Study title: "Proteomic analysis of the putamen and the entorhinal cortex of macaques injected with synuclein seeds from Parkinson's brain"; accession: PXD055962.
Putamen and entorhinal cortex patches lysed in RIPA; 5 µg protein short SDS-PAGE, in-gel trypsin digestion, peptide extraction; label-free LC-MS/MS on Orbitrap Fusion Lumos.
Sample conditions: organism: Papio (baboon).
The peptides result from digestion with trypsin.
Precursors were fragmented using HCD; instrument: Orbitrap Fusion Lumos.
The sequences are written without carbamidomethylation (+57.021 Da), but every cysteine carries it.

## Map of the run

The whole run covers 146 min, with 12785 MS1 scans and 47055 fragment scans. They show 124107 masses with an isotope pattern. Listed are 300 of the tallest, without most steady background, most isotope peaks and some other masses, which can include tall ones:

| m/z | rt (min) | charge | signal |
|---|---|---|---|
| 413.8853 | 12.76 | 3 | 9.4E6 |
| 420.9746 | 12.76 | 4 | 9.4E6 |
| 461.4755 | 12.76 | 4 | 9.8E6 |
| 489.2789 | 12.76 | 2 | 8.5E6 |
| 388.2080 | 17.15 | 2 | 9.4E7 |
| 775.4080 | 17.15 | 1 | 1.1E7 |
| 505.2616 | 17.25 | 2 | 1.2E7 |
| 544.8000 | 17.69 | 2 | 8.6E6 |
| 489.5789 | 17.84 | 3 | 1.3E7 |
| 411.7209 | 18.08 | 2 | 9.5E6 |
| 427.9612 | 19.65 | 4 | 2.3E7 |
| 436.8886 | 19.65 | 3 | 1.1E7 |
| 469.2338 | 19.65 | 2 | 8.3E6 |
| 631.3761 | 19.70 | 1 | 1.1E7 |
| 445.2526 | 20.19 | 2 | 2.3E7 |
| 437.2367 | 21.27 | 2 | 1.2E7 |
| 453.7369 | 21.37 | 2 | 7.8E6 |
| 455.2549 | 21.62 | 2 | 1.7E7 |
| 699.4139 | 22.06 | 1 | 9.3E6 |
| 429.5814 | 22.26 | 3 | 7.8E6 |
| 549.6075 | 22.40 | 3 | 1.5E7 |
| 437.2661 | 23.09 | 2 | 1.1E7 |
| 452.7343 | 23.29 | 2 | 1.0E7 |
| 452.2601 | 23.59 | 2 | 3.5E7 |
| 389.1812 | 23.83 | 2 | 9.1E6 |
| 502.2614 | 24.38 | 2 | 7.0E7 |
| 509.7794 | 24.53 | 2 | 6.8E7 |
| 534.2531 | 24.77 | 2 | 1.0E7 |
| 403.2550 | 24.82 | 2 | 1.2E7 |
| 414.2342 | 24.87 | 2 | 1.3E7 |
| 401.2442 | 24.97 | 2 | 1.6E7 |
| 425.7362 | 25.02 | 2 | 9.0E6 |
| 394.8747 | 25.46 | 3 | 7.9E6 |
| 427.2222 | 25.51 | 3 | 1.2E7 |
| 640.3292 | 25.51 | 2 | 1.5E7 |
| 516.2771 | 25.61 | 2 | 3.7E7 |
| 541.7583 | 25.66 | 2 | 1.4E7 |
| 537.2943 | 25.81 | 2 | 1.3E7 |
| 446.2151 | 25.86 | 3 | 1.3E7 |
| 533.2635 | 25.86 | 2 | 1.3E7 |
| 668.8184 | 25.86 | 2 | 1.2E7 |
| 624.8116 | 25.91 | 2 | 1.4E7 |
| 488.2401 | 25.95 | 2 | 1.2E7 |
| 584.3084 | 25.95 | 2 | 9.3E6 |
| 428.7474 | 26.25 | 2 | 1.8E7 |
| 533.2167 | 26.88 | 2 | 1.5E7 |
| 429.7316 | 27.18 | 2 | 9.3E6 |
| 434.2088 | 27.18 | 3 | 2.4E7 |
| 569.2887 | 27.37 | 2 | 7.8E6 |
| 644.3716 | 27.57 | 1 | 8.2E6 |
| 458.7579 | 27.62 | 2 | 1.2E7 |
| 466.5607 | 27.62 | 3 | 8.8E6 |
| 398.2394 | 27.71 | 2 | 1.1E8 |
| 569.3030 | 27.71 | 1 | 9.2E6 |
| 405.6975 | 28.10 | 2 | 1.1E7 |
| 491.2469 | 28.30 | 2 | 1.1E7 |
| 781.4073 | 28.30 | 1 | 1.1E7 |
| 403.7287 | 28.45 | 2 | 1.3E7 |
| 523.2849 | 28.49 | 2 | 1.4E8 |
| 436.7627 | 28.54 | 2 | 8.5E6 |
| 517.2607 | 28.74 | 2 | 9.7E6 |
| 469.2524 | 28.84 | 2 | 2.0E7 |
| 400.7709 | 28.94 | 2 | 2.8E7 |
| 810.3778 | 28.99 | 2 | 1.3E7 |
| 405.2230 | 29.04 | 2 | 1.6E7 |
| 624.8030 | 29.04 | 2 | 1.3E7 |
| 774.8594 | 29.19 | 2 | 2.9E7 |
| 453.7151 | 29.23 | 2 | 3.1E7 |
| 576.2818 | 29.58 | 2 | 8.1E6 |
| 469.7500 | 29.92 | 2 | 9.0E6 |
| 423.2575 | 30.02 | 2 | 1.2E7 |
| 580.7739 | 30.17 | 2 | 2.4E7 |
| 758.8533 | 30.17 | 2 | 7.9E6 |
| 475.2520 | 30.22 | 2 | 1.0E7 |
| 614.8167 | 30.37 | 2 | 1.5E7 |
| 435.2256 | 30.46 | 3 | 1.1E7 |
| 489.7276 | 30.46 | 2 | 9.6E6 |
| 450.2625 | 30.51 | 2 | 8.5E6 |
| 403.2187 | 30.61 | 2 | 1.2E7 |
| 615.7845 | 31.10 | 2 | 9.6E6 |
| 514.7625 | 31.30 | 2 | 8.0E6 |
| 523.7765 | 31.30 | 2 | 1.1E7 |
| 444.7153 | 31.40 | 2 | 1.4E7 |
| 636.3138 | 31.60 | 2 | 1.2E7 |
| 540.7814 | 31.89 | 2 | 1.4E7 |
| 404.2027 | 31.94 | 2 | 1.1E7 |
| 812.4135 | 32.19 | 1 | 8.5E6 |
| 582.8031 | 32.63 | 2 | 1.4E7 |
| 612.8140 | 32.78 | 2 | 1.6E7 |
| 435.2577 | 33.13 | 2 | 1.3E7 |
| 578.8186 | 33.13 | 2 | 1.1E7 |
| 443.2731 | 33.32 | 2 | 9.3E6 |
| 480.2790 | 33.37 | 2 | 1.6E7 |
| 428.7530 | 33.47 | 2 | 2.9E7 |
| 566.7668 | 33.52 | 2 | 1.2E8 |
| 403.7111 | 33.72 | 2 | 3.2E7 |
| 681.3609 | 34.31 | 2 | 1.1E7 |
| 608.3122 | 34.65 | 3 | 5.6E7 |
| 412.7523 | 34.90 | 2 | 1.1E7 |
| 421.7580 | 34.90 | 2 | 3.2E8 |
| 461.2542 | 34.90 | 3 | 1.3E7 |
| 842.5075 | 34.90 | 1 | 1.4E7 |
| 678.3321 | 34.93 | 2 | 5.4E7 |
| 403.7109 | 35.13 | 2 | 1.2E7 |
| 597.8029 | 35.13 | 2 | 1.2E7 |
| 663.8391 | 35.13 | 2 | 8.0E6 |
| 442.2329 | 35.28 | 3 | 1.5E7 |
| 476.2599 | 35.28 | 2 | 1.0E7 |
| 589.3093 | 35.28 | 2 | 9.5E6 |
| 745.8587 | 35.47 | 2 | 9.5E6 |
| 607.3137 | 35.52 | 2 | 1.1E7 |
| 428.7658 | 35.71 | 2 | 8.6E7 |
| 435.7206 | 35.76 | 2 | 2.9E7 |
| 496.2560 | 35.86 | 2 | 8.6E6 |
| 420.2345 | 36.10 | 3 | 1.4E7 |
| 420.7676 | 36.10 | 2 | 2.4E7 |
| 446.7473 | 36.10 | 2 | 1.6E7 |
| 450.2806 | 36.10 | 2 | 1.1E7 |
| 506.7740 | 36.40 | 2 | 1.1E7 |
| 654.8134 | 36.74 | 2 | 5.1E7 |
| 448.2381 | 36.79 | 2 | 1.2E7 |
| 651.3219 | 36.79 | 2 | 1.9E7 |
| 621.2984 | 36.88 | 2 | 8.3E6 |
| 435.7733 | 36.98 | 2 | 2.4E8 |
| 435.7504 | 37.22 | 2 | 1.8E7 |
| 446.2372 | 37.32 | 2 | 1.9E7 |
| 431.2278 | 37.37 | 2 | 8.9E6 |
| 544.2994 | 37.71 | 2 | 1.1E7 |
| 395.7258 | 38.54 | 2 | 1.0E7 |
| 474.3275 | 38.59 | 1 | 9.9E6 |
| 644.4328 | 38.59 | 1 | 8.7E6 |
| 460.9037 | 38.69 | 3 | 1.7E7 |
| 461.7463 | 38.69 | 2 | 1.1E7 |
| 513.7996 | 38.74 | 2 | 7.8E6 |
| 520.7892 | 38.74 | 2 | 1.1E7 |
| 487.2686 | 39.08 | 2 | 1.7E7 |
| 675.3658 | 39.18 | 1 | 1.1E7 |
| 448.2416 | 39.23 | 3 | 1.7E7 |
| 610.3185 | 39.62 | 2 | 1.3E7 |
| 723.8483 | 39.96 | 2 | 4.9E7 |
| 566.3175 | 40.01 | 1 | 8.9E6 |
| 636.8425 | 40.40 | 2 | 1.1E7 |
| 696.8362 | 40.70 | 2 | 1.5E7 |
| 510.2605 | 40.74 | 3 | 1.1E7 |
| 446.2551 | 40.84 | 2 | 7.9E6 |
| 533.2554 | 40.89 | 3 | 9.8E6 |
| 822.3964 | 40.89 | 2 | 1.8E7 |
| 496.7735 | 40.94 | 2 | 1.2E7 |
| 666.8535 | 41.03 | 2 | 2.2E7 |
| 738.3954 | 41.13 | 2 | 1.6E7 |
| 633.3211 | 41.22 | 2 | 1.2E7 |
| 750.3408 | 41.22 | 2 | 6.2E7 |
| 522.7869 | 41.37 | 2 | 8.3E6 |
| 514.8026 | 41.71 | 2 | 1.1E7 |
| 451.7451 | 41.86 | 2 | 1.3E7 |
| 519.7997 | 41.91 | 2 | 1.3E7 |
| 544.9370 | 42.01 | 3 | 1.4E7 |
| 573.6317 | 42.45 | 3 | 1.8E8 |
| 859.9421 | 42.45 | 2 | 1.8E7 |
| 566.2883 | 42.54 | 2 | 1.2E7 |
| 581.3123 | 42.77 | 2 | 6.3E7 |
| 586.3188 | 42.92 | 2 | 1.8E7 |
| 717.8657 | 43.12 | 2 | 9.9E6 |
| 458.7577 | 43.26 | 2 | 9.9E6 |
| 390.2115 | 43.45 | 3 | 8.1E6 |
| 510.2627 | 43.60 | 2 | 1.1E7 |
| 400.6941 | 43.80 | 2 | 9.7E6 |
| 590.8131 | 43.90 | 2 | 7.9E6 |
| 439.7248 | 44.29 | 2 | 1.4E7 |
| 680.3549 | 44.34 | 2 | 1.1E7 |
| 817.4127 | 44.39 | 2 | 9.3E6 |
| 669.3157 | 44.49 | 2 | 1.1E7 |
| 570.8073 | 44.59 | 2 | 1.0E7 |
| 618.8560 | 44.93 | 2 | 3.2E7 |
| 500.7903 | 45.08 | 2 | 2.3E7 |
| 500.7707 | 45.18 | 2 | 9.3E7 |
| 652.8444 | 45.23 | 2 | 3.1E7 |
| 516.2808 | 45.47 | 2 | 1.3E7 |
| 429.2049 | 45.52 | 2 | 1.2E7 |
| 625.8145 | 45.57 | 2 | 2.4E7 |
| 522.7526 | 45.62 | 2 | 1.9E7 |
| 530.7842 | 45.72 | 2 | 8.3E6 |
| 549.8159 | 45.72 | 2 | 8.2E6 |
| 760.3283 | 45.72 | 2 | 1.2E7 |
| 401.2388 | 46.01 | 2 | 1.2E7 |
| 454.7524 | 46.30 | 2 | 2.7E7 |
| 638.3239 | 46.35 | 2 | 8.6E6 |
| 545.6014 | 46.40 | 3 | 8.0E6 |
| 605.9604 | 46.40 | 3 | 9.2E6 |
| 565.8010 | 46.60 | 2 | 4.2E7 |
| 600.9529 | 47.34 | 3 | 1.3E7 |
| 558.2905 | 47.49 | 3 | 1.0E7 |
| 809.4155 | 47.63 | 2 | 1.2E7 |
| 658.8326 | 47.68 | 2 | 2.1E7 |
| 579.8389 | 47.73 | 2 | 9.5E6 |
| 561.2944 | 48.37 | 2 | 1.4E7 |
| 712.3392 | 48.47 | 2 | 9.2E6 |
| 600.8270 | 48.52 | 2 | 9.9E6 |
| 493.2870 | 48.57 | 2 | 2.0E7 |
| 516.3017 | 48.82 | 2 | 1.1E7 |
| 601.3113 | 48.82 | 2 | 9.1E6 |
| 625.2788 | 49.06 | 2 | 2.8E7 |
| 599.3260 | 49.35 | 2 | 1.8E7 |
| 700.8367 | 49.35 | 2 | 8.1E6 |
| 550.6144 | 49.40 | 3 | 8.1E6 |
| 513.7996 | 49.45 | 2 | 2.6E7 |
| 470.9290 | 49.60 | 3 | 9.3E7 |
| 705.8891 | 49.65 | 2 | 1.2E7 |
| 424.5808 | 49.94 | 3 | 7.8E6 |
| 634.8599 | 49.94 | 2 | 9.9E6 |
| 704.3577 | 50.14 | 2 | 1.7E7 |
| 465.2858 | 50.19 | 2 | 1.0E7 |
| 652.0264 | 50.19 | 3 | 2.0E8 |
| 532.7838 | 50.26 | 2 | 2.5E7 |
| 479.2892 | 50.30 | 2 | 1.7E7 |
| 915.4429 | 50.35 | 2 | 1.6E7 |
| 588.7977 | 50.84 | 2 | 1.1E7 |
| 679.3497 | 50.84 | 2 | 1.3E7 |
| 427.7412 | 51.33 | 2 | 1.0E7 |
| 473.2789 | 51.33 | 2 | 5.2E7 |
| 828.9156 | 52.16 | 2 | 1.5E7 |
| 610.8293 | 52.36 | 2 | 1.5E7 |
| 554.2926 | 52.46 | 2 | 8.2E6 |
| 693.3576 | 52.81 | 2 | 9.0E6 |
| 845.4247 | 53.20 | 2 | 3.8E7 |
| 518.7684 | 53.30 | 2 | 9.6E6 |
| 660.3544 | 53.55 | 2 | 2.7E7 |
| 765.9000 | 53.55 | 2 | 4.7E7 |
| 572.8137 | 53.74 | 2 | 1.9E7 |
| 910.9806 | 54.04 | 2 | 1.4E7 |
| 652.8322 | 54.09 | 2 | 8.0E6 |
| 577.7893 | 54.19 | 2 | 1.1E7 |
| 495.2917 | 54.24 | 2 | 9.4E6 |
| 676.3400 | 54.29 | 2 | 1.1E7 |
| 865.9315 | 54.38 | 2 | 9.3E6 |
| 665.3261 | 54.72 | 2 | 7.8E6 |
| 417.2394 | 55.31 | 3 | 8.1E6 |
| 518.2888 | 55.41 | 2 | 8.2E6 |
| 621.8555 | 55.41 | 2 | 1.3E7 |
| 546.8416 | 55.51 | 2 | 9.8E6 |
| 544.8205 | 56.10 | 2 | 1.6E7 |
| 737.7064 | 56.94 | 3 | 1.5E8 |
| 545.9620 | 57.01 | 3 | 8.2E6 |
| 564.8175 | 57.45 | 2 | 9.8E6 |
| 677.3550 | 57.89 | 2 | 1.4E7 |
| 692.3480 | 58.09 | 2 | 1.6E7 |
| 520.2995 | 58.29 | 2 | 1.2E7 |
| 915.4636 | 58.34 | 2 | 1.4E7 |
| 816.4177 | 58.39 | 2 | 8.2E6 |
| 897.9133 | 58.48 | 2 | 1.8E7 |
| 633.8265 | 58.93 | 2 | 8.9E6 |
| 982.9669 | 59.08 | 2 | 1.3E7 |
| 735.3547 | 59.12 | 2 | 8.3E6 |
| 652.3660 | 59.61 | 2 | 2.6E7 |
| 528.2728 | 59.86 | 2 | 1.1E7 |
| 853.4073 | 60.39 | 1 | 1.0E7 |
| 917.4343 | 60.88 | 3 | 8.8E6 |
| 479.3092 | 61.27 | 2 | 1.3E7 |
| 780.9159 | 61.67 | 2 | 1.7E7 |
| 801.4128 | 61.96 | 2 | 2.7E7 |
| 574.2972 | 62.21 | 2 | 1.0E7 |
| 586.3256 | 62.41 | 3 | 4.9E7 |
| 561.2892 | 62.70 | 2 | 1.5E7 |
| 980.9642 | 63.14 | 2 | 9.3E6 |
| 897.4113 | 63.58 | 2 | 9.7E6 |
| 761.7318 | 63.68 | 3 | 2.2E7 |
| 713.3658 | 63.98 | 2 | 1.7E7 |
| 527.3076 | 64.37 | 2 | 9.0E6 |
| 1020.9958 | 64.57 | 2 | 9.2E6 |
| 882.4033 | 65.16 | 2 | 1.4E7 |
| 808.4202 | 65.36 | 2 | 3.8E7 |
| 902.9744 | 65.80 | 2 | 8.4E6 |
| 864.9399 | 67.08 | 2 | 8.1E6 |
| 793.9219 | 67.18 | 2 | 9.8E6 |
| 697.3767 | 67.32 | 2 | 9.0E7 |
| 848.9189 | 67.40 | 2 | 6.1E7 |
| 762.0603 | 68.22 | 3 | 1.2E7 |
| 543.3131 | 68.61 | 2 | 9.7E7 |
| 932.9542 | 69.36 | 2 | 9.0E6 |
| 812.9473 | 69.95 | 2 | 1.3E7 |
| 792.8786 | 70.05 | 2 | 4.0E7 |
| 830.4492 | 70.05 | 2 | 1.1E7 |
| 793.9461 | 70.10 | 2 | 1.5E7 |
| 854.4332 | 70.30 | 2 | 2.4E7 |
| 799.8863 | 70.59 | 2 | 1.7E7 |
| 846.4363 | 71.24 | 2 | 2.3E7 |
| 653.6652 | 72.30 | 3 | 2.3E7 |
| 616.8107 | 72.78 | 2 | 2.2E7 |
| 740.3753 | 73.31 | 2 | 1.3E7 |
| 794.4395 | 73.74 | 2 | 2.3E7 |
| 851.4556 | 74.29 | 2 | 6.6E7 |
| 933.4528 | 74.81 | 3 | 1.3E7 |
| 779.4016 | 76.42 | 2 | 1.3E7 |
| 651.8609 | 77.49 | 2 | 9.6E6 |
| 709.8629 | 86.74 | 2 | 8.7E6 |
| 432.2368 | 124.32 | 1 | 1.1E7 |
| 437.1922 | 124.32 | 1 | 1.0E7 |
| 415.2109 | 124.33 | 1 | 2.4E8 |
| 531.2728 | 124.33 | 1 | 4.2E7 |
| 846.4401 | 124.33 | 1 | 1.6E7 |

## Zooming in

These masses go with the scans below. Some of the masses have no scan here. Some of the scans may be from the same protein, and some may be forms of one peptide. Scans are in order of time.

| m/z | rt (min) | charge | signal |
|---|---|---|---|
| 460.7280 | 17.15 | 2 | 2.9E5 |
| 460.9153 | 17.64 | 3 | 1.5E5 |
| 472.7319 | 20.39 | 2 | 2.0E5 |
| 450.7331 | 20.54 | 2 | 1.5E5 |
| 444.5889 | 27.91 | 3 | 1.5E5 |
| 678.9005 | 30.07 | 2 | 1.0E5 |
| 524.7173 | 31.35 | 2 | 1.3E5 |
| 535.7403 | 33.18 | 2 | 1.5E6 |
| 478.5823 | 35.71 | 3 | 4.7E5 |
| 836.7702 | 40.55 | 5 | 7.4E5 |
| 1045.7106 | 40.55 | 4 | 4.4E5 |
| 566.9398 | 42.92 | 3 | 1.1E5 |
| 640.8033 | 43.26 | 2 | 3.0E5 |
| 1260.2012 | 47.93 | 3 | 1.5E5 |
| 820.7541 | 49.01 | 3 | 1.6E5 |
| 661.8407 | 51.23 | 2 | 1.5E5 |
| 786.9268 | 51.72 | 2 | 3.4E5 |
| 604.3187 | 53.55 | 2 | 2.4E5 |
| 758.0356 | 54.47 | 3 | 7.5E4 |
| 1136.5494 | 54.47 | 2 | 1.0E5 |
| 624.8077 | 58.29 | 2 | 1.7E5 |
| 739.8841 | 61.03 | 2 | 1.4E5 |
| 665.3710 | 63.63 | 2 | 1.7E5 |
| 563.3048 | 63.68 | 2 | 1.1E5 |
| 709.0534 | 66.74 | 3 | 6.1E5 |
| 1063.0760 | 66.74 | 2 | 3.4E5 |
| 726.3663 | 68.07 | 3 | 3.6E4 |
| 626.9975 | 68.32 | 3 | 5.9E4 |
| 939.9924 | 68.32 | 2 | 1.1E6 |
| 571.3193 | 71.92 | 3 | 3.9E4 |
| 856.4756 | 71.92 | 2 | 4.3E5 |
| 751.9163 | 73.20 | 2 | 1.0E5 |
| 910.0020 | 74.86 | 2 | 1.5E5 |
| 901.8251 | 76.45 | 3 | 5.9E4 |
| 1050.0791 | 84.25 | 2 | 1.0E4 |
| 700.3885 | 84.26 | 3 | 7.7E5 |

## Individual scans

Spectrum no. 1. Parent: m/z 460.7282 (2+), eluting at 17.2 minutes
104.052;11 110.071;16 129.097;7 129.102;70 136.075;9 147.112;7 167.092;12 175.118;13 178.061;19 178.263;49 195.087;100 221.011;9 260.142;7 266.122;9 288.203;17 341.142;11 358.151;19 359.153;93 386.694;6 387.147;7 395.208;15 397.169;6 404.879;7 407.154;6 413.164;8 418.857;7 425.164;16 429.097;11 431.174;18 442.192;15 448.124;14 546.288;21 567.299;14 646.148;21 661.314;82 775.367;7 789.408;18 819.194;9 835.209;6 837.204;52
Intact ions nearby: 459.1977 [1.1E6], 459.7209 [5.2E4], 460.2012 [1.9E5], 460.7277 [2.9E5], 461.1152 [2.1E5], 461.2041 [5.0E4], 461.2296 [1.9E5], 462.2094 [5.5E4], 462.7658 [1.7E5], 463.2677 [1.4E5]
Putative IDs:
* MKDEELR, high, 99%
Marked peaks:
y1 +R 175.118
y2 +L 288.203
y4 +EE 546.288
y5 +D 661.314
y6 +K 789.408
y6^2+ 395.208
b2 +MK 260.142
y6-NH3^2+ 386.694
imm(M) 104.052

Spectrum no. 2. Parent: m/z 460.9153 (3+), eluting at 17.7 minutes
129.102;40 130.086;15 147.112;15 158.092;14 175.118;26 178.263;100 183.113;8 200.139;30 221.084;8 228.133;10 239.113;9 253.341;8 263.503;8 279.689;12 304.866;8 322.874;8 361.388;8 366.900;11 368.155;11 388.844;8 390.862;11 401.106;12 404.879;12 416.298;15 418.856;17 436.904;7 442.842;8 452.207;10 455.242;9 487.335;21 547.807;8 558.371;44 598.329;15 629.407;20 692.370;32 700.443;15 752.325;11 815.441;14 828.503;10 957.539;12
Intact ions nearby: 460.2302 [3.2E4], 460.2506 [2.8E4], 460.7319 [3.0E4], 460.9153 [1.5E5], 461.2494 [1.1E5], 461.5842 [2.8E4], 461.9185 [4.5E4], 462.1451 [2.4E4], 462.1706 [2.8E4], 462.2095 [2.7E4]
Putative IDs:
* NATHEQAAAALKR, high, 99%
Marked peaks:
y1 +R 175.118
y3 +LK 416.298
y4 +A 487.335
y5 +A 558.371
y5^2+ 279.689
y6 +A 629.407
y7 +A 700.443
y8 +Q 828.503
y9 +E 957.539
y10^2+ +H 547.807
y11^2+ +T 598.329
b7 752.325
y3-NH3^2+ 200.139
b7-NH3^2+ 368.155
a2 158.092
parent-NH3^3+ 455.242
TH internal 239.113

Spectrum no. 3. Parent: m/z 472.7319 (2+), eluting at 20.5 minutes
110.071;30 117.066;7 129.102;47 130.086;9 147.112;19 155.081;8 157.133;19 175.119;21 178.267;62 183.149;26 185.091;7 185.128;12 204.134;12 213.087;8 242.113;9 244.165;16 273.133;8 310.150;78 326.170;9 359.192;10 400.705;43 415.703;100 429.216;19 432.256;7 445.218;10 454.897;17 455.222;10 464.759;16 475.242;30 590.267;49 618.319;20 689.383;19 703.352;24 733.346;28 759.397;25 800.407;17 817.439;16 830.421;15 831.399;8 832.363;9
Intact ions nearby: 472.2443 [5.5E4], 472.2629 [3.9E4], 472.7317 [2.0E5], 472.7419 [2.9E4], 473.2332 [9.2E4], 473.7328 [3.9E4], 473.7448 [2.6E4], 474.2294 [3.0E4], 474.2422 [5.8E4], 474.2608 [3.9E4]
Putative IDs:
* SGPIDHYR, high, 99%
Marked peaks:
y1 +R 175.119
y3 +HY 475.242
y4 +D 590.267
y5 +I 703.352
y6 +P 800.407
y6^2+ 400.705
y7^2+ +G 429.216
b3 +SGP 242.113
a2 117.066
PID internal 326.170
imm(H) 110.071

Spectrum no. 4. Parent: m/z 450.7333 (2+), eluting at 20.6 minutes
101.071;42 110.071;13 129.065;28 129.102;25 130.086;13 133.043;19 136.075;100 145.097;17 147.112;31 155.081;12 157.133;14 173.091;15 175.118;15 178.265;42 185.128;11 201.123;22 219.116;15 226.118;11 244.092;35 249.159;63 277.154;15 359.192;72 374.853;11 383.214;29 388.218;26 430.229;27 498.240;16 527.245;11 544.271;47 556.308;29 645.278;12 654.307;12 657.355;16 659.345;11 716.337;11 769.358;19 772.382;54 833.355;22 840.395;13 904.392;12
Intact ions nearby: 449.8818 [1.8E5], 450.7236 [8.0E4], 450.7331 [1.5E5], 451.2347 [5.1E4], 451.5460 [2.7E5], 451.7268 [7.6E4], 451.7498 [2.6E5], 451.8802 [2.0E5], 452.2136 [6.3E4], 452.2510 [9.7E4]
Putative IDs:
* LACPAPSGK, high, 99%
Marked peaks:
y1 +K 147.112
y4 +PSG 388.218
y6 +PA 556.308
y7 +C 716.337
b2 +LA 185.128
y1-H2O 129.102
y1-NH3 130.086
y8-H2O 769.358
a2 157.133
imm(C(cam)) 133.043
Probably co-isolated: GADINAPDK (2+), giving b2 129.065, b3 244.092, y3 359.192, y4 430.229, y5 544.271, y6 657.355, y7 772.382

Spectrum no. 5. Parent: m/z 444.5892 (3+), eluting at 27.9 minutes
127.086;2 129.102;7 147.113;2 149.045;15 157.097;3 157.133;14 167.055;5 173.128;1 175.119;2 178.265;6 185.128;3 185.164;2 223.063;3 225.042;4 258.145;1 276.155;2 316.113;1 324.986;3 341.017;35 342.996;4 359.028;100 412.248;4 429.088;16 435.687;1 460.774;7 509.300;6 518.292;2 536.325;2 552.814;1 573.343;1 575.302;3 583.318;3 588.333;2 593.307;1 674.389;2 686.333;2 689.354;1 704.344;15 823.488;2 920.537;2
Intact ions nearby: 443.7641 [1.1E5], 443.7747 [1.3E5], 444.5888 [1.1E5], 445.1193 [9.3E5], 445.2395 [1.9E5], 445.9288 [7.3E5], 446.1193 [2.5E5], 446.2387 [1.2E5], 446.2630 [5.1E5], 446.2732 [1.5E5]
Putative IDs:
* GVASPPPGGALRPR, fairly high, 90%
Marked peaks:
y1 +R 175.119
y8 823.488
y8^2+ 412.248
y9 +P 920.537
y9^2+ 460.774
y10^2+ +P 509.300
y11^2+ +S 552.814
y12^2+ +A 588.333
b2 +GV 157.097
a2 129.102

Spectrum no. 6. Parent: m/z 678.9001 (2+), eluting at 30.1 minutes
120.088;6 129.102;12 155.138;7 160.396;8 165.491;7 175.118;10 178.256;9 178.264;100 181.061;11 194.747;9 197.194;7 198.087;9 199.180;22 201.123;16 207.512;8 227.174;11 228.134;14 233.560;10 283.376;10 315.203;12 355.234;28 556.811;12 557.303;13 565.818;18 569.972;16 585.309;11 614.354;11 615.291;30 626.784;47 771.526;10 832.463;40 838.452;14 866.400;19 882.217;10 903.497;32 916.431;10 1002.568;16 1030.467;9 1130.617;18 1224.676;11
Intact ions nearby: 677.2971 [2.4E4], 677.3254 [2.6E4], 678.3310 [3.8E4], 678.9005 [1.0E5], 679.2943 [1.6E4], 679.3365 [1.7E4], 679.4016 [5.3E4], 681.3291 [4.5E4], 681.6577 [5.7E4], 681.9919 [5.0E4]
Putative IDs:
* LIQVAAGSSNLKR, fairly high, 90%
Marked peaks:
y1 +R 175.118
y8 832.463
y9 +A 903.497
y10 +V 1002.568
y11 +Q 1130.617
y11^2+ 565.818
b2 +LI 227.174
b3 +Q 355.234
y11-H2O^2+ 556.811
y11-NH3^2+ 557.303
a2 199.180

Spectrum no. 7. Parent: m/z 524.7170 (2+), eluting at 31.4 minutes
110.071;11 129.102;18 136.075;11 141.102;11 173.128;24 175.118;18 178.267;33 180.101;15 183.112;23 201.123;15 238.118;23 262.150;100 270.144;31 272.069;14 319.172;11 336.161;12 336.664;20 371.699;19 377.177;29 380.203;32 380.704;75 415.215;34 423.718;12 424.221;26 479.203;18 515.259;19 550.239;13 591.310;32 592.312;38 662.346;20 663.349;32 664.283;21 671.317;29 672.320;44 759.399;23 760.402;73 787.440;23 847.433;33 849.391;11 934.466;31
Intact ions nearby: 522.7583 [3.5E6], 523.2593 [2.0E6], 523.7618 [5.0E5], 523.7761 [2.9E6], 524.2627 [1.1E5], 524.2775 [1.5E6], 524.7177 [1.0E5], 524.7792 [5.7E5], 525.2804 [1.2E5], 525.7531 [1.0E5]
Putative IDs:
* [Gln->pyro-Glu]-QCLNACSGR, fairly high, 90%
Marked peaks:
y1 +R 175.118
y3 +SG 319.172
y4 +C 479.203
y5 +A 550.239
y6 +N 664.283
b2 +[Gln->pyro-Glu]-QC 272.069

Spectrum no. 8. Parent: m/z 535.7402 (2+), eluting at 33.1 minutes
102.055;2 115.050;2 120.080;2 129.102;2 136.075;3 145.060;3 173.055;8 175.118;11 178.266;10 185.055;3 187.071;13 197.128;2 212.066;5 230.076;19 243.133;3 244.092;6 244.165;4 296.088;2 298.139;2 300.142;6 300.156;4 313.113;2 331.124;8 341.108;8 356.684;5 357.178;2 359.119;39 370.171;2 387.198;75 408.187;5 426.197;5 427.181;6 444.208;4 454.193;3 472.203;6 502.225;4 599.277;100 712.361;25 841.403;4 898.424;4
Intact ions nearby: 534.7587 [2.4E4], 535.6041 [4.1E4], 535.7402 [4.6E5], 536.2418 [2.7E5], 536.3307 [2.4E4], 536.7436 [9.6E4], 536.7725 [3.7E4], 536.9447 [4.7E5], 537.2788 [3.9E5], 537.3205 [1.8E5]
Putative IDs:
* DGGELPDPDR, high, 99%
Marked peaks:
y1 +R 175.118
y3 +PD 387.198
y4 +D 502.225
y5 +P 599.277
y5^2+ 300.142
y6 +L 712.361
y6^2+ 356.684
y7 +E 841.403
y8 +G 898.424
b2 +DG 173.055
b3 +G 230.076
b4 +E 359.119
b5 +L 472.203
y3-NH3 370.171
b3-H2O 212.066
b4-H2O 341.108
b5-H2O 454.193
a2 145.060
a4 331.124
a5 444.208
GG internal 115.050
GE internal 187.071
EL internal 243.133
GGE internal 244.092
GEL internal 300.156
GGEL internal 357.178
imm(E) 102.055

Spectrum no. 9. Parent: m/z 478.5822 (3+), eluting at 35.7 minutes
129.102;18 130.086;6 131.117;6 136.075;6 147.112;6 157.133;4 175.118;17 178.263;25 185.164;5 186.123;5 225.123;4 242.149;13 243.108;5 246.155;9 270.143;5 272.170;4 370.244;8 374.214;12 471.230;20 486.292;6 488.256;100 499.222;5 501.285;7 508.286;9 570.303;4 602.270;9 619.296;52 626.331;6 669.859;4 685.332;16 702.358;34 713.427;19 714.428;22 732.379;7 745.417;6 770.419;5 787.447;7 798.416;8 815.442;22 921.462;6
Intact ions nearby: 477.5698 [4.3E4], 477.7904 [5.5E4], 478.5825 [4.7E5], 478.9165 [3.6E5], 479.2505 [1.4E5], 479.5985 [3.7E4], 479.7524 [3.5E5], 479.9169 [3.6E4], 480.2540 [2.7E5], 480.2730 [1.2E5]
Putative IDs:
* KIQMSNLMNQAR, high, 99%
Marked peaks:
y1 +R 175.118
y2 +A 246.155
y3 +Q 374.214
y4 +N 488.256
y5 +M 619.296
y6 +L 732.379
b3 +KIQ 370.244
b4 +M 501.285
b6 +SN 702.358
b7 +L 815.442
y4-NH3 471.230
y5-NH3 602.270
b5-H2O 570.303
b6-NH3 685.332
b7-NH3 798.416
a7 787.447
IQ internal 242.149
NQ internal 243.108

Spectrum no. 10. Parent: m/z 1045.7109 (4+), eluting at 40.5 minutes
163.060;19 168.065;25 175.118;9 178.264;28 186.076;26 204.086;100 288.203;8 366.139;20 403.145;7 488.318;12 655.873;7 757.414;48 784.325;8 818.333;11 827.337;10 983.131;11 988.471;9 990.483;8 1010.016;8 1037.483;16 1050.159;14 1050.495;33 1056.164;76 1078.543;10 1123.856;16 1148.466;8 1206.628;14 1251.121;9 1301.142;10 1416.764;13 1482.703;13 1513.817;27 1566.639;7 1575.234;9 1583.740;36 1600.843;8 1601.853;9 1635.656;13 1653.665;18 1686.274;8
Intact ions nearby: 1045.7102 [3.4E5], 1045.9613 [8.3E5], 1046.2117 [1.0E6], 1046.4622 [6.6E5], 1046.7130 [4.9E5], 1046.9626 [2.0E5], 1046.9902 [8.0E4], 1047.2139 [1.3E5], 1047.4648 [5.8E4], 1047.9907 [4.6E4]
Putative IDs:
* DEGTYTCALHHSGHSPPISSQN[Glycan:HexNAc2Hex5]VTVLR, fairly high, 90%
Marked peaks:
y1 +R 175.118
y2 +L 288.203
y4 +TV 488.318
y12^2+ 655.873
b4 403.145
b10 1148.466
b14 1566.639
b15 +S 1653.665
b15^2+ 827.337
b15-H2O 1635.656
b15-H2O^2+ 818.333
ox HexNAc-2H2O 168.065
ox HexNAc-H2O 186.076
ox HexNAc 204.086
ox HexHexNAc 366.139
Y0^3+ 988.471
Y1^3+ 1056.164
Y2^3+ 1123.856
Y1^2+ 1583.740

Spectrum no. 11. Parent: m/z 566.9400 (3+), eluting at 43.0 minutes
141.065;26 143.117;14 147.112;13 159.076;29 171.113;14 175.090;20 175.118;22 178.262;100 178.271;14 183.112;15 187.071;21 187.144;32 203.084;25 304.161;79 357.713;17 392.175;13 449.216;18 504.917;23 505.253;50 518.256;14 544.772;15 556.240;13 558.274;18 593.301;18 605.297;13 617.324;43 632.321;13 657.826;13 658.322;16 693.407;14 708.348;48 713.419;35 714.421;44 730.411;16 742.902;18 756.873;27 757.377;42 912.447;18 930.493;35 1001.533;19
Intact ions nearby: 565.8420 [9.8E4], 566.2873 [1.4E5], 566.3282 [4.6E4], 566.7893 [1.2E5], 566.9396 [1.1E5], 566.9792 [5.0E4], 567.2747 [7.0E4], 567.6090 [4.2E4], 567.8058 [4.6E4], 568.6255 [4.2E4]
Putative IDs:
* GEPTEGFNHLVVDER, high, 99%
Marked peaks:
y1 +R 175.118
y2 +E 304.161
y4 +VD 518.256
y5 +V 617.324
y6 +L 730.411
y10^2+ 593.301
y11^2+ +E 657.826
y12^2+ +T 708.348
y13^2+ +P 756.873
y13^3+ 504.917
b2 +GE 187.071
a2 159.076
y11^2+ M+1 658.322
y13^2+ M+1 757.377

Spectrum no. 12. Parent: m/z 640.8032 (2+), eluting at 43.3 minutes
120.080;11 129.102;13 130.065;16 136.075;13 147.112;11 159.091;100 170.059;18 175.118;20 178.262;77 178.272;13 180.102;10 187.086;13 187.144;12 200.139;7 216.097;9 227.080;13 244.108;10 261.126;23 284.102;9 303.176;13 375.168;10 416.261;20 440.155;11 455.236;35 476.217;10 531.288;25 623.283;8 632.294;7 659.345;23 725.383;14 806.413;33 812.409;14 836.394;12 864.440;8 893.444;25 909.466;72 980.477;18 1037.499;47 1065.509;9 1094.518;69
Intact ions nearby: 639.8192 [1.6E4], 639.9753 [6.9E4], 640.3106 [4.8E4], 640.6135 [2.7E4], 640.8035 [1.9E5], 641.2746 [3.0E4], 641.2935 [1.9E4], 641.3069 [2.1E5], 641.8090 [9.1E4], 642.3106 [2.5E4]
Putative IDs:
* WGGSSFQDIQR, high, 99%
Marked peaks:
y1 +R 175.118
y2 +Q 303.176
y3 +I 416.261
y4 +D 531.288
y5 +Q 659.345
y6 +F 806.413
y7 +S 893.444
y8 +S 980.477
y9 +G 1037.499
y10 +G 1094.518
b2 +WG 244.108
parent-NH3^2+ 632.294
imm(F) 120.080
imm(W) 159.091

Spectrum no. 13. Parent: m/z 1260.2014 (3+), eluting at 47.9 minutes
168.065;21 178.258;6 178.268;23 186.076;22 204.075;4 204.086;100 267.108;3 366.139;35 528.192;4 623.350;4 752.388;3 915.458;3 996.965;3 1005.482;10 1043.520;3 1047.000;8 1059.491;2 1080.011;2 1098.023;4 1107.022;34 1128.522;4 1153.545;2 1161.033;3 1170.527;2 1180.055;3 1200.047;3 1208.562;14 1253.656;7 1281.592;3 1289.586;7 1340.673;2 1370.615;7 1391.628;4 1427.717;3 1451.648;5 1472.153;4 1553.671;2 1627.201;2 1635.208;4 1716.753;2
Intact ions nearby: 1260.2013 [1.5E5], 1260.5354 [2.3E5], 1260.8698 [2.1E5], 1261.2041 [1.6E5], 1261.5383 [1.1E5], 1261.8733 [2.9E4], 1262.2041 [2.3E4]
Putative IDs:
* HEN[Glycan:HexNAc4Hex5Fuc1]TTSSPIQYEFSLTR, fairly high, 90%
Marked peaks:
y5 623.350
y6 +E 752.388
y7 +Y 915.458
y8 +Q 1043.520
y10 +PI 1253.656
y11 +S 1340.673
y12 +S 1427.717
b2 +HE 267.108
b15-H2O 1716.753
ox HexNAc-2H2O 168.065
ox HexNAc-H2O 186.076
ox HexNAc 204.086
ox HexHexNAc 366.139
ox Hex2HexNAc 528.192
Y0^2+ 1005.482
Y1^2+ 1107.022
Y1+Fuc^2+ 1180.055
Y2^2+ 1208.562
Y2+Fuc^2+ 1281.592
Y3^2+ 1289.586
Y4^2+ 1370.615
Y5^2+ 1451.648

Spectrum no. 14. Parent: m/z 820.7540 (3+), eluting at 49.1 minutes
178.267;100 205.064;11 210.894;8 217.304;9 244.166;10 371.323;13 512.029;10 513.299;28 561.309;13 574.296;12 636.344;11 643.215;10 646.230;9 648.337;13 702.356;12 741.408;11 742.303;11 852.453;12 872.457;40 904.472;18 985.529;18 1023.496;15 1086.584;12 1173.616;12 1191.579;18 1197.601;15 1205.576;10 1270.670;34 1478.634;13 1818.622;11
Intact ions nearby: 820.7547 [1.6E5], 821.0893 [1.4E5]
Putative IDs:
* MKEPSSPPPAPAPSTLGLQDGNLR, fairly high, 90%
Marked peaks:
y5 574.296
y6 +Q 702.356
y8 +GL 872.457
y9 +L 985.529
y10 +T 1086.584
y11 +S 1173.616
y12 +P 1270.670
y17^2+ 852.453

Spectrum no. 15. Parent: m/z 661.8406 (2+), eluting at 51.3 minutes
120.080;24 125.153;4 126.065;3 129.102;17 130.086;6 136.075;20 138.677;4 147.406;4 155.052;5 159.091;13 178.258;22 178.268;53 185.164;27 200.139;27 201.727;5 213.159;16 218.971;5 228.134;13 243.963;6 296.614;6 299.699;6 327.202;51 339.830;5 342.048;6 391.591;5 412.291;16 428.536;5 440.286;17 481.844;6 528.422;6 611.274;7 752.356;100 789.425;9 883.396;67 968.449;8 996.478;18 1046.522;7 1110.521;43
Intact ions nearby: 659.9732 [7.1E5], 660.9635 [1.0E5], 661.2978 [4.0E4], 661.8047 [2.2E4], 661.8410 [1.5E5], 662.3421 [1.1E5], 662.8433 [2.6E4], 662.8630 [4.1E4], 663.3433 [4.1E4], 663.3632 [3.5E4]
Putative IDs:
* LVNIMPYESTR, fairly high, 90%
Marked peaks:
y6 752.356
y7 +M 883.396
y8 +I 996.478
y9 +N 1110.521
b2 +LV 213.159
b3 +N 327.202
b4 +I 440.286
a2 185.164
a4 412.291
NI-CO internal 200.139
NI internal 228.134
imm(Y) 136.075

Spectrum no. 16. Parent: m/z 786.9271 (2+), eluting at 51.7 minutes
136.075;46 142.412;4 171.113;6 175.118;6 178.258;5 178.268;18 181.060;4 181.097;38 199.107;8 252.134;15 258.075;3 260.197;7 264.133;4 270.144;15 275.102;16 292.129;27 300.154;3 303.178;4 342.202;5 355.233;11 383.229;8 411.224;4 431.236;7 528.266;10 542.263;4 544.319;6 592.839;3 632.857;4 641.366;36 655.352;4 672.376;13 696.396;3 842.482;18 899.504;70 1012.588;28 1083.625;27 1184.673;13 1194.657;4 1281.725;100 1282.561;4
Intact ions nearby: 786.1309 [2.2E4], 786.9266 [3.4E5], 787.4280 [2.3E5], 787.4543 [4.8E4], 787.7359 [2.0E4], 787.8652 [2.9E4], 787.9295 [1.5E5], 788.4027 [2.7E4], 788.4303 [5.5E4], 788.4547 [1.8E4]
Putative IDs:
* YQPTALGGLQLQQR, high, 99%
Marked peaks:
y1 +R 175.118
y2 +Q 303.178
y3 +Q 431.236
y4 +L 544.319
y5 +Q 672.376
y7 +GL 842.482
y8 +G 899.504
y9 +L 1012.588
y10 +A 1083.625
y11 +T 1184.673
y11^2+ 592.839
y12 +P 1281.725
y12^2+ 641.366
b2 +YQ 292.129
y5-NH3 655.352
y12-NH3^2+ 632.857
y13-H2O^2+ 696.396
b2-NH3 275.102
a2 264.133
LG internal 171.113
PT-H2O internal 181.097
PT internal 199.107
PTA-H2O internal 252.134
PTA internal 270.144
LQL internal 355.233
PTAL internal 383.229
imm(Y) 136.075

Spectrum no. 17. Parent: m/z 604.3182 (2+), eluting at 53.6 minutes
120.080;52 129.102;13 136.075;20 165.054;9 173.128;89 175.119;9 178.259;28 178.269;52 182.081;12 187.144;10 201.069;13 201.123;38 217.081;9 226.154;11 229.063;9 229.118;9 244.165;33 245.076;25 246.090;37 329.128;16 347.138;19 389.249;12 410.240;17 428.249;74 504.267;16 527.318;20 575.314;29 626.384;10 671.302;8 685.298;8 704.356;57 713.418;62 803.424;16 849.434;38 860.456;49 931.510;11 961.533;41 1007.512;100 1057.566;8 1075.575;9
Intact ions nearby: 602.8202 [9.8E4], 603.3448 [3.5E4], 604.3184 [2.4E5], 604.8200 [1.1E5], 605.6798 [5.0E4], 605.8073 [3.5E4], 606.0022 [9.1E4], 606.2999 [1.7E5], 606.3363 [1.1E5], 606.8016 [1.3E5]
Putative IDs:
* TVFGVEADLTR, high, 99%
Marked peaks:
y1 +R 175.119
y3 +LT 389.249
y5 +AD 575.314
y7 +VE 803.424
y9 +FG 1007.512
b2 +TV 201.123
b7 704.356
a2 173.128
VE internal 229.118
imm(F) 120.080

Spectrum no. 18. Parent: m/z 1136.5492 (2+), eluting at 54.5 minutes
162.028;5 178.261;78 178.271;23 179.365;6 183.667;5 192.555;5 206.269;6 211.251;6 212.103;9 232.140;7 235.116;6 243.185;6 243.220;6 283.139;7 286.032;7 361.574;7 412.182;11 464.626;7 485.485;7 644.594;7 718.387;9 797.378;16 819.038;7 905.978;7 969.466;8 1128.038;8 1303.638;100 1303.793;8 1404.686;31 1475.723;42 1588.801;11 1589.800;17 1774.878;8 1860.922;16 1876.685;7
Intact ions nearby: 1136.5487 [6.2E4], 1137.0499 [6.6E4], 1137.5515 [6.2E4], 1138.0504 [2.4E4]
Putative IDs:
* NPAESGQLATPSSGAWGSAASLGR, fairly high, 90%
Marked peaks:
y2 +GR 232.140
y8 718.387
y14 1303.638
y15 +T 1404.686
y16 +A 1475.723
y17 +L 1588.801
y20 +SGQ 1860.922
b2 +NP 212.103
b3 +A 283.139
b4 +E 412.182
b8 797.378
b10 +AT 969.466
parent-NH3^2+ 1128.038
y17 M+1 1589.800

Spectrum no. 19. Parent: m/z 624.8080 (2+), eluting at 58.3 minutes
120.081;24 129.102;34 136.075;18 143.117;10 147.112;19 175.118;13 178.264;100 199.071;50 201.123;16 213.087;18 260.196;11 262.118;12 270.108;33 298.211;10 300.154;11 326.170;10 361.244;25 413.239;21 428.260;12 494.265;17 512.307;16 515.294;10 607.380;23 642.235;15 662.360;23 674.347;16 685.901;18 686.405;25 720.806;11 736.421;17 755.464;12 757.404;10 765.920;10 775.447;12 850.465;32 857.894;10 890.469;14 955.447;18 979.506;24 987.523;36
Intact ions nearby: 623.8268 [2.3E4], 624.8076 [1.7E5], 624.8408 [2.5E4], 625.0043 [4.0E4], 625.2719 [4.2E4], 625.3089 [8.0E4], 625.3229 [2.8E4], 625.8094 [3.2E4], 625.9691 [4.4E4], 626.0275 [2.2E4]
Putative IDs: unknown

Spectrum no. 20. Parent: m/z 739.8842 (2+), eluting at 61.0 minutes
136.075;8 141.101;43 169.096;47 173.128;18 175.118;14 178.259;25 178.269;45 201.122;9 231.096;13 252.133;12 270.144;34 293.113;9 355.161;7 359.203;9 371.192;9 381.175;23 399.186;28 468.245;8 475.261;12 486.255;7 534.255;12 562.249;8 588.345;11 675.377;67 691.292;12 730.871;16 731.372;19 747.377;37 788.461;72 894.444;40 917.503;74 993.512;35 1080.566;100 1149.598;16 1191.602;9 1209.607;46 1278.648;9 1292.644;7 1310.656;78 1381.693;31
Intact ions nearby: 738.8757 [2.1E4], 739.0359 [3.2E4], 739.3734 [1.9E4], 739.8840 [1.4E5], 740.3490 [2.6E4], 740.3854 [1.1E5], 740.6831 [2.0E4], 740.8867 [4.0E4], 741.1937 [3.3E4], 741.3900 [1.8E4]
Putative IDs:
* PATEYEISLNSVR, fairly high, 90%
Marked peaks:
y1 +R 175.118
y4 +NSV 475.261
y5 +L 588.345
y6 +S 675.377
y7 +I 788.461
y8 +E 917.503
y9 +Y 1080.566
y10 +E 1209.607
y11 +T 1310.656
y12 +A 1381.693
b2 +PA 169.096
b3 +T 270.144
b4 +E 399.186
b5 +Y 562.249
b6 +E 691.292
y10-H2O 1191.602
y11-H2O 1292.644
b3-H2O 252.133
b4-H2O 381.175
a2 141.101
a4 371.192
a5 534.255
parent-H2O^2+ 730.871
IS-CO internal 173.128
IS internal 201.122
TE internal 231.096
EY internal 293.113
imm(Y) 136.075
parent-H2O^2+ M+1 731.372

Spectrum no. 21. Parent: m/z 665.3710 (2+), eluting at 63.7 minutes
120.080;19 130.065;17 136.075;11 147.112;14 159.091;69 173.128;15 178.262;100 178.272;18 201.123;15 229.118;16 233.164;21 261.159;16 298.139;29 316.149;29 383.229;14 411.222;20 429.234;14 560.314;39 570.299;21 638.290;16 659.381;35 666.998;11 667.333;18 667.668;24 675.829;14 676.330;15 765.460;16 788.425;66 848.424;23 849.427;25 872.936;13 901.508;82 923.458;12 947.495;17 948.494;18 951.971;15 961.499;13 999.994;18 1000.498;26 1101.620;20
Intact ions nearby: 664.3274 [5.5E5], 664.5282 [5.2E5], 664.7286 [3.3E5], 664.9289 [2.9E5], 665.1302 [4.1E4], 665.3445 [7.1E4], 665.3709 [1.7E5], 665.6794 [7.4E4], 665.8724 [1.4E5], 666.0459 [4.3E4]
Putative IDs:
* IDSILEVVQTGR, high, 99%
Marked peaks:
y5 560.314
y6 +V 659.381
y7 +E 788.425
y8 +L 901.508
y10 +SI 1101.620
b2 +ID 229.118
b3 +S 316.149
b4 +I 429.234
b3-H2O 298.139
b4-H2O 411.222
a2 201.123

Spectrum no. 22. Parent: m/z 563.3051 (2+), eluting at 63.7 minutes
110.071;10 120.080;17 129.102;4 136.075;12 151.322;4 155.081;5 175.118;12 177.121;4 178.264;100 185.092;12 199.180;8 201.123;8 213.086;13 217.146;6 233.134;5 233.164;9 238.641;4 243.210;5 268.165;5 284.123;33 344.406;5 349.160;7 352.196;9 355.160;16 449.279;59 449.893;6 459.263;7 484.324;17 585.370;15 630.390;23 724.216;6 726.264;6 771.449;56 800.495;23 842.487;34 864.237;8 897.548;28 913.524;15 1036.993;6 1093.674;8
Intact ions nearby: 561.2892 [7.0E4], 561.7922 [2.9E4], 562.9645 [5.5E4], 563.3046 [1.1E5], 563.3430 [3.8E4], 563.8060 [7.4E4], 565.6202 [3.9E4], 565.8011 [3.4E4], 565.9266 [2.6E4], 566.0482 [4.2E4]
Putative IDs:
* DPAAWTPLRV, high, 99%
Marked peaks:
y4 484.324
y5 +T 585.370
y6 +W 771.449
y7 +A 842.487
y8 +A 913.524
b2 +DP 213.086
b3 +A 284.123
b4 +A 355.160
a2 185.092

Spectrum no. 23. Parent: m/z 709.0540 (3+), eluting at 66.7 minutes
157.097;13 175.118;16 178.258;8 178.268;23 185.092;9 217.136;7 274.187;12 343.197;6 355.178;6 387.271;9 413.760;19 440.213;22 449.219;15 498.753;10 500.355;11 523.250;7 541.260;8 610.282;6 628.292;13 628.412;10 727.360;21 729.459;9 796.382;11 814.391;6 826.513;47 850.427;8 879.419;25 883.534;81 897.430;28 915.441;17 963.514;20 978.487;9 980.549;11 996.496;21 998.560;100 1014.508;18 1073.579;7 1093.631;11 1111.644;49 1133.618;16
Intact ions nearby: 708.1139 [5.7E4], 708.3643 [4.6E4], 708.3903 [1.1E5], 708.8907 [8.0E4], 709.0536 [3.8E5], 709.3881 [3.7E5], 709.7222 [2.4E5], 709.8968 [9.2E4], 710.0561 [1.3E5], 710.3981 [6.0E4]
Putative IDs:
* SPPTSASVSTVIDGPTQILVR, high, 99%
Marked peaks:
y1 +R 175.118
y2 +V 274.187
y3 +L 387.271
y4 +I 500.355
y5 +Q 628.412
y6 +T 729.459
y7 +P 826.513
y7^2+ 413.760
y8 +G 883.534
y9 +D 998.560
y10 +I 1111.644
b2 +SP 185.092
b6 541.260
b7 +S 628.292
b8 +V 727.360
b9 +S 814.391
b10 +T 915.441
b11 +V 1014.508
y9-H2O 980.549
y10-H2O 1093.631
b6-H2O 523.250
b7-H2O 610.282
b9-H2O 796.382
b10-H2O 897.430
b11-H2O 996.496
a2 157.097
Probably co-isolated: TALGIIQEEGFLK (2+), giving b4 343.197, y7 850.427, y8 963.514, y10 1133.618

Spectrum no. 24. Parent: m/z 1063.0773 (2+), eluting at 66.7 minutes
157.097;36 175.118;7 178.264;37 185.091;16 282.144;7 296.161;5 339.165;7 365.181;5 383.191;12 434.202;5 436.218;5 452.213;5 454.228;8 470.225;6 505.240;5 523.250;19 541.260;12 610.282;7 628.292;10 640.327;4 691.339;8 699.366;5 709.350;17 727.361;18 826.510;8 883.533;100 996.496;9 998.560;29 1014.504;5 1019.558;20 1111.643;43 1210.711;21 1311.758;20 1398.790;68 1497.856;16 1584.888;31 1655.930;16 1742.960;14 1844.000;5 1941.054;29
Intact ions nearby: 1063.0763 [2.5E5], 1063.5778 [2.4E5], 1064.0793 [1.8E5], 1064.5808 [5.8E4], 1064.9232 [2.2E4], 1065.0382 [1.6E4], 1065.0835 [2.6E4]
The same neutral mass as scan 23, at another charge and at about the same time. Shared peaks include that scan's b7, b8, b11, y1, y7, y8, y9 and y10.
Putative IDs:
* SPPTSASVSTVIDGPTQILVR, high, 99%
Marked peaks:
y1 +R 175.118
y7 826.510
y8 +G 883.533
y9 +D 998.560
y10 +I 1111.643
y11 +V 1210.711
y12 +T 1311.758
y13 +S 1398.790
y14 +V 1497.856
y15 +S 1584.888
y16 +A 1655.930
y17 +S 1742.960
y18 +T 1844.000
y19 +P 1941.054
y20^2+ +P 1019.558
b2 +SP 185.091
b3 +P 282.144
b4 +T 383.191
b5 +S 470.225
b6 +A 541.260
b7 +S 628.292
b8 +V 727.361
b11 +STV 1014.504
b4-H2O 365.181
b5-H2O 452.213
b6-H2O 523.250
b7-H2O 610.282
b8-H2O 709.350
b11-H2O 996.496
a2 157.097
a8 699.366
PPT internal 296.161
PPTSA internal 454.228

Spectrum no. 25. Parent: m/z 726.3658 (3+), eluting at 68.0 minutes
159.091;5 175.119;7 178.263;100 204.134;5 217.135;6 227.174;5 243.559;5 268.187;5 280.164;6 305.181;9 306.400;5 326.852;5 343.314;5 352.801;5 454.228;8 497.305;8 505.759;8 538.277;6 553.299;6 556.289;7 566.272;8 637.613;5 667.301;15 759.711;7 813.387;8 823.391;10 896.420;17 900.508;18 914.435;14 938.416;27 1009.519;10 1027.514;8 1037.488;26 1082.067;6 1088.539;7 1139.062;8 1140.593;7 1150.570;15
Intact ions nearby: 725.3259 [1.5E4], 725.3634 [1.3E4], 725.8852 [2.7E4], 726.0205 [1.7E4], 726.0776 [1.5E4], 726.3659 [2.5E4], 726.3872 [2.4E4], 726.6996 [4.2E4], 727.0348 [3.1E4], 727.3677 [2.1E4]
Putative IDs:
* THFAVAGETILVDGVSEEFR, fairly high, 90%
Marked peaks:
y1 +R 175.119
y5 667.301
y7 +GV 823.391
y8 +D 938.416
y9 +V 1037.488
y10 +L 1150.570
b5 556.289
b8 +AGE 813.387
b9 +T 914.435
b10 +I 1027.514
b11 +L 1140.593
b5-H2O 538.277
b9-H2O 896.420
IL internal 227.174

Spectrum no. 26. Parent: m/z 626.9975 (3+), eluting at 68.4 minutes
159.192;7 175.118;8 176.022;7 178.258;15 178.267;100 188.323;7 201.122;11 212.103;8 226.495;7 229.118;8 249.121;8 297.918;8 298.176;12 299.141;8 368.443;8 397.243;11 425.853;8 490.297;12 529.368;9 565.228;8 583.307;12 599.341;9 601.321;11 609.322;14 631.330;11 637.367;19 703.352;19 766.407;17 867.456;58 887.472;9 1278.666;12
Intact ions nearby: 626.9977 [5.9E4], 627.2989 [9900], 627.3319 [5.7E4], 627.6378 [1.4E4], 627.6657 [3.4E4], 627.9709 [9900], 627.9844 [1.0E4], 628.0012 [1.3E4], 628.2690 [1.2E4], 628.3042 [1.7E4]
Putative IDs:
* LDSSVVPNTVTEFTITR, fairly high, 90%
Marked peaks:
y1 +R 175.118
y4 +TIT 490.297
y5 +F 637.367
y6 +E 766.407
y7 +T 867.456
y11 1278.666
b2 +LD 229.118
b6 601.321
y11-NH3^2+ 631.330
b6-H2O 583.307
a2 201.122

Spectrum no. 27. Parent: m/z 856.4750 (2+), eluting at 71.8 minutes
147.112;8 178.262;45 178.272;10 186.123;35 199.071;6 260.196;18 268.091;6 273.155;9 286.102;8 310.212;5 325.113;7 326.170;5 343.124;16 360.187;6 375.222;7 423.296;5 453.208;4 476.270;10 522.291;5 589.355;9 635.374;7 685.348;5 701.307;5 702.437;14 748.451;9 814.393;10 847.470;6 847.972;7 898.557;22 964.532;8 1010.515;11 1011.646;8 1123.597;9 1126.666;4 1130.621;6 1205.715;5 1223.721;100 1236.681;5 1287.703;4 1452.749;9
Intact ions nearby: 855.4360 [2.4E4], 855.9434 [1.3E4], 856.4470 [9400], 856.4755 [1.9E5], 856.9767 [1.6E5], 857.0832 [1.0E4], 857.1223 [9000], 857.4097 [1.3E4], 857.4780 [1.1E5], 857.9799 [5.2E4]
Putative IDs:
* [Acetyl]-SSSGKPDLPVLLTDLK, high, 99%
Marked peaks:
y1 +K 147.112
y2 +L 260.196
y3 +D 375.222
y4 +T 476.270
y5 +L 589.355
y6 +L 702.437
y8 +PV 898.557
y9 +L 1011.646
y10 +D 1126.666
y11 +P 1223.721
b7 701.307
b8 +L 814.393
b10 +PV 1010.515
b11 +L 1123.597
b12 +L 1236.681
b14 +TD 1452.749
y11-H2O 1205.715
b2-H2O 199.071
b3-H2O 286.102
b4-H2O 343.124
parent-H2O^2+ 847.470
GK internal 186.123
SGK internal 273.155
LPV internal 310.212
PDL internal 326.170
SSGK internal 360.187
LPVL internal 423.296
PDLPV internal 522.291
PDLPVL internal 635.374
parent-H2O^2+ M+1 847.972

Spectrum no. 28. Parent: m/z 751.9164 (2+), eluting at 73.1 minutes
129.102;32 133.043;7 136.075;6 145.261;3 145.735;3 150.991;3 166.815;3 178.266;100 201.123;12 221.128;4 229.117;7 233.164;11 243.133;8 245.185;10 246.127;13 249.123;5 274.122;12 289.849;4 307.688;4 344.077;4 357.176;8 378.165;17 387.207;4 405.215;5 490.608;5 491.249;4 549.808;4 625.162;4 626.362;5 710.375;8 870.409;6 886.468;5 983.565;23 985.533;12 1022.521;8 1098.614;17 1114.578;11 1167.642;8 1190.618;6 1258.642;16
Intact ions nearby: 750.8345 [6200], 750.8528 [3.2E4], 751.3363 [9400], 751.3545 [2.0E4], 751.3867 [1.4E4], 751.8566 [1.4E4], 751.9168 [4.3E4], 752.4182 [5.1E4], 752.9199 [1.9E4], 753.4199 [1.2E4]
Putative IDs:
* FLKPPSSEVLCIL, fairly high, 90%
Marked peaks:
y2 +IL 245.185
y3 +C 405.215
y10 1114.578
b8 886.468
b9 +V 985.533
b10 +L 1098.614
b10^2+ 549.808
b11 +C 1258.642
y3-H2O 387.207
a2 233.164
imm(C(cam)) 133.043

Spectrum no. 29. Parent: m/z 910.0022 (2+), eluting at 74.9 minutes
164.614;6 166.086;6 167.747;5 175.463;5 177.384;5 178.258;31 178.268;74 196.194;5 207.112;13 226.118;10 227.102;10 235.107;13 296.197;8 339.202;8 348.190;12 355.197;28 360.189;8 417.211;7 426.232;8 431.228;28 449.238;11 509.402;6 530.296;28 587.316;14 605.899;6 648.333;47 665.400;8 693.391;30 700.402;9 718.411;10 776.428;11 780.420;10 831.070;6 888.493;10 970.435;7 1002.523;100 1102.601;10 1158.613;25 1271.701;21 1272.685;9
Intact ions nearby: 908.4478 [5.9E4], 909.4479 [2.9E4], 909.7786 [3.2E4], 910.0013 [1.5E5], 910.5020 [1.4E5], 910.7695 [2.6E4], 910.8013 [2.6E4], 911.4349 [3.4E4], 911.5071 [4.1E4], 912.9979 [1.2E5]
Putative IDs:
* AYLTVLGVPEKPQISGF, high, 99%
Marked peaks:
y1 +F 166.086
y6 648.333
y7 +K 776.428
y9 +PE 1002.523
y11 +GV 1158.613
y12 +L 1271.701
b2 +AY 235.107
b3 +L 348.190
b4 +T 449.238
b7 +VLG 718.411
b4-H2O 431.228
b5-H2O 530.296
b7-H2O 700.402
a2 207.112
PQ internal 226.118
PE internal 227.102
PQI internal 339.202
PEK internal 355.197
PQIS internal 426.232
PEKPQI internal 693.391

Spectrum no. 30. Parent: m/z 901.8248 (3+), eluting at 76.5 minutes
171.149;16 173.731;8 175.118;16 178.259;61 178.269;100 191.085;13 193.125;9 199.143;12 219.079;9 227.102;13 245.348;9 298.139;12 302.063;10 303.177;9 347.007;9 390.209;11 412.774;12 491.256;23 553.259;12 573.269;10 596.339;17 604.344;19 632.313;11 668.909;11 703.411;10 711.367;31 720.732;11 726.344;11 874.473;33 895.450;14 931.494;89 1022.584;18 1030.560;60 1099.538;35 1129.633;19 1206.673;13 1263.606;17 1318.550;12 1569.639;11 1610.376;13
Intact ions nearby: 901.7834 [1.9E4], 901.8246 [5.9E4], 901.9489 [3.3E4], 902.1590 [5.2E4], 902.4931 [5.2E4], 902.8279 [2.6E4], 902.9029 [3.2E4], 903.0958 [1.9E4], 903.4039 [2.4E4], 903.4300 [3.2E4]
Putative IDs:
* VVIPQGSILDPSPEAAVVGGNVLTSQR, high, 99%
Marked peaks:
y1 +R 175.118
y2 +Q 303.177
y3 +S 390.209
y4 +T 491.256
y5 +L 604.344
y6 +V 703.411
y8 +GN 874.473
y9 +G 931.494
y10 +V 1030.560
y11 +V 1129.633
b2 +VV 199.143
b10 1022.584
b12 +PS 1206.673
a2 171.149
PE internal 227.102
PEA internal 298.139
PSPEAA internal 553.259
PQGSIL internal 596.339

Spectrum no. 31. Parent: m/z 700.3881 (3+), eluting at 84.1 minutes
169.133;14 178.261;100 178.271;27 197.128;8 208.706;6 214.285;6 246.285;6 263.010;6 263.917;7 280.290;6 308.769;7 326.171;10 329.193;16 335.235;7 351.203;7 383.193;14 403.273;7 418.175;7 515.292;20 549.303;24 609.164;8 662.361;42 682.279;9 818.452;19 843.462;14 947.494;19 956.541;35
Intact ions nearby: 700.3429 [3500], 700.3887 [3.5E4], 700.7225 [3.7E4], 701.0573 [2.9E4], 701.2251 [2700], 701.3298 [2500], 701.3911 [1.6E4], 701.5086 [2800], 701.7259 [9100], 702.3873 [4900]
Putative IDs:
* DLEKPFLLPVEGVFSVPGR, fairly high, 90%
Marked peaks:
y3 +PGR 329.193
y5 +SV 515.292
y6 +F 662.361
y8 +GV 818.452
y9 +E 947.494
b7 843.462
b8 +L 956.541
PVE internal 326.171
PVEG internal 383.193

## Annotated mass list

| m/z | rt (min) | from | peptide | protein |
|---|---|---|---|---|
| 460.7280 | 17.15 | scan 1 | MKDEELR | Septin (A0A2I3ND30) |
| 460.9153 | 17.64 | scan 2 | NATHEQAAAALKR | DLG3 |
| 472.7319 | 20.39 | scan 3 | SGPIDHYR | TNR |
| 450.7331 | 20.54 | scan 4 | LACPAPSGK | PRRT3 |
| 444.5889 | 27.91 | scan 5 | GVASPPPGGALRPR | PRRT3 |
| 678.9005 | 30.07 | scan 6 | LIQVAAGSSNLKR | ALDH2 |
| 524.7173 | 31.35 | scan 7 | [Gln->pyro-Glu]-QCLNACSGR | TNR |
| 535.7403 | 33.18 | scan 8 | DGGELPDPDR | CADM2 |
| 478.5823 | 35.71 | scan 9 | KIQMSNLMNQAR | ATPase H+ transporting V1 subunit E1 (A0A2I3MJP8) |
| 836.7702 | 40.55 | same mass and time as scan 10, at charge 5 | DEGTYTCALHHSGHSPPISSQN[Glycan:HexNAc2Hex5]VTVLR | THY1 |
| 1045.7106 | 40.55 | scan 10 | DEGTYTCALHHSGHSPPISSQN[Glycan:HexNAc2Hex5]VTVLR | THY1 |
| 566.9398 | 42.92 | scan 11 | GEPTEGFNHLVVDER | PLXNA4 |
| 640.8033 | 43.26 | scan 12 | WGGSSFQDIQR | LGI1 |
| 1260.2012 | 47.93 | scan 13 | HEN[Glycan:HexNAc4Hex5Fuc1]TTSSPIQYEFSLTR | THY1 |
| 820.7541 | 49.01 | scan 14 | MKEPSSPPPAPAPSTLGLQDGNLR | PLXNA1 |
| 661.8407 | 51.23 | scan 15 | LVNIMPYESTR | PTPRS |
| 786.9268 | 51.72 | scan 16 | YQPTALGGLQLQQR | TNR |
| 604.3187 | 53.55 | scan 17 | TVFGVEADLTR | CNDP1 |
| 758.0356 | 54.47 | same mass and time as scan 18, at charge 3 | NPAESGQLATPSSGAWGSAASLGR | PRRT3 |
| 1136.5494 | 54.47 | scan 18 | NPAESGQLATPSSGAWGSAASLGR | PRRT3 |
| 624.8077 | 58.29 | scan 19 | unknown | - |
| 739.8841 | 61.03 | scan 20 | PATEYEISLNSVR | TNR |
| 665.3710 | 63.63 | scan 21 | IDSILEVVQTGR | PALS2 |
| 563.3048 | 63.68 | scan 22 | DPAAWTPLRV | HAPLN4 |
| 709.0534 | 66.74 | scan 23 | SPPTSASVSTVIDGPTQILVR | TNR |
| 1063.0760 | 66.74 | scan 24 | SPPTSASVSTVIDGPTQILVR | TNR |
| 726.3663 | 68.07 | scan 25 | THFAVAGETILVDGVSEEFR | TNR |
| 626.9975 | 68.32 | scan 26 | LDSSVVPNTVTEFTITR | TNR |
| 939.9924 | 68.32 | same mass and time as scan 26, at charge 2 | LDSSVVPNTVTEFTITR | TNR |
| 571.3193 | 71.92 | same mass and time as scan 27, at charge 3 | [Acetyl]-SSSGKPDLPVLLTDLK | ALDH1A1 |
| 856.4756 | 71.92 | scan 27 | [Acetyl]-SSSGKPDLPVLLTDLK | ALDH1A1 |
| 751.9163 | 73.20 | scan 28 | FLKPPSSEVLCIL | CRYM |
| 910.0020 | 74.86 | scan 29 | AYLTVLGVPEKPQISGF | CADM2 |
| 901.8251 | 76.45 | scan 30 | VVIPQGSILDPSPEAAVVGGNVLTSQR | OPLAH |
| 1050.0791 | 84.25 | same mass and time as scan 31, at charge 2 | DLEKPFLLPVEGVFSVPGR | TUFM |
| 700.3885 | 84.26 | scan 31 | DLEKPFLLPVEGVFSVPGR | TUFM |

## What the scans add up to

- Scans 3, 7, 16, 20, 23, 24, 25 and 26: 7 peptides of Tenascin-R (TNR, A0A096NDK5, Papio anubis). These scans cover residues 296-304, 359-372, 493-513, 710-717, 906-922, 925-937 and 988-1007 of its 1358 residues.
- Scans 4, 5 and 18: 3 peptides of Proline rich transmembrane protein 3 (PRRT3, A0A096MQJ0, Papio anubis). These scans cover residues 719-727, 758-781 and 839-852 of its 982 residues.
- Scans 8 and 29: 2 peptides of Cell adhesion molecule 2 (CADM2, A0A096N1T6, Papio anubis). These scans cover residues 118-134 and 266-275 of its 437 residues.
- Scans 10 and 13: 2 peptides of Thy-1 membrane glycoprotein (THY1, A0A096N7S0, Papio anubis). These scans cover residues 40-56 and 98-124 of its 165 residues.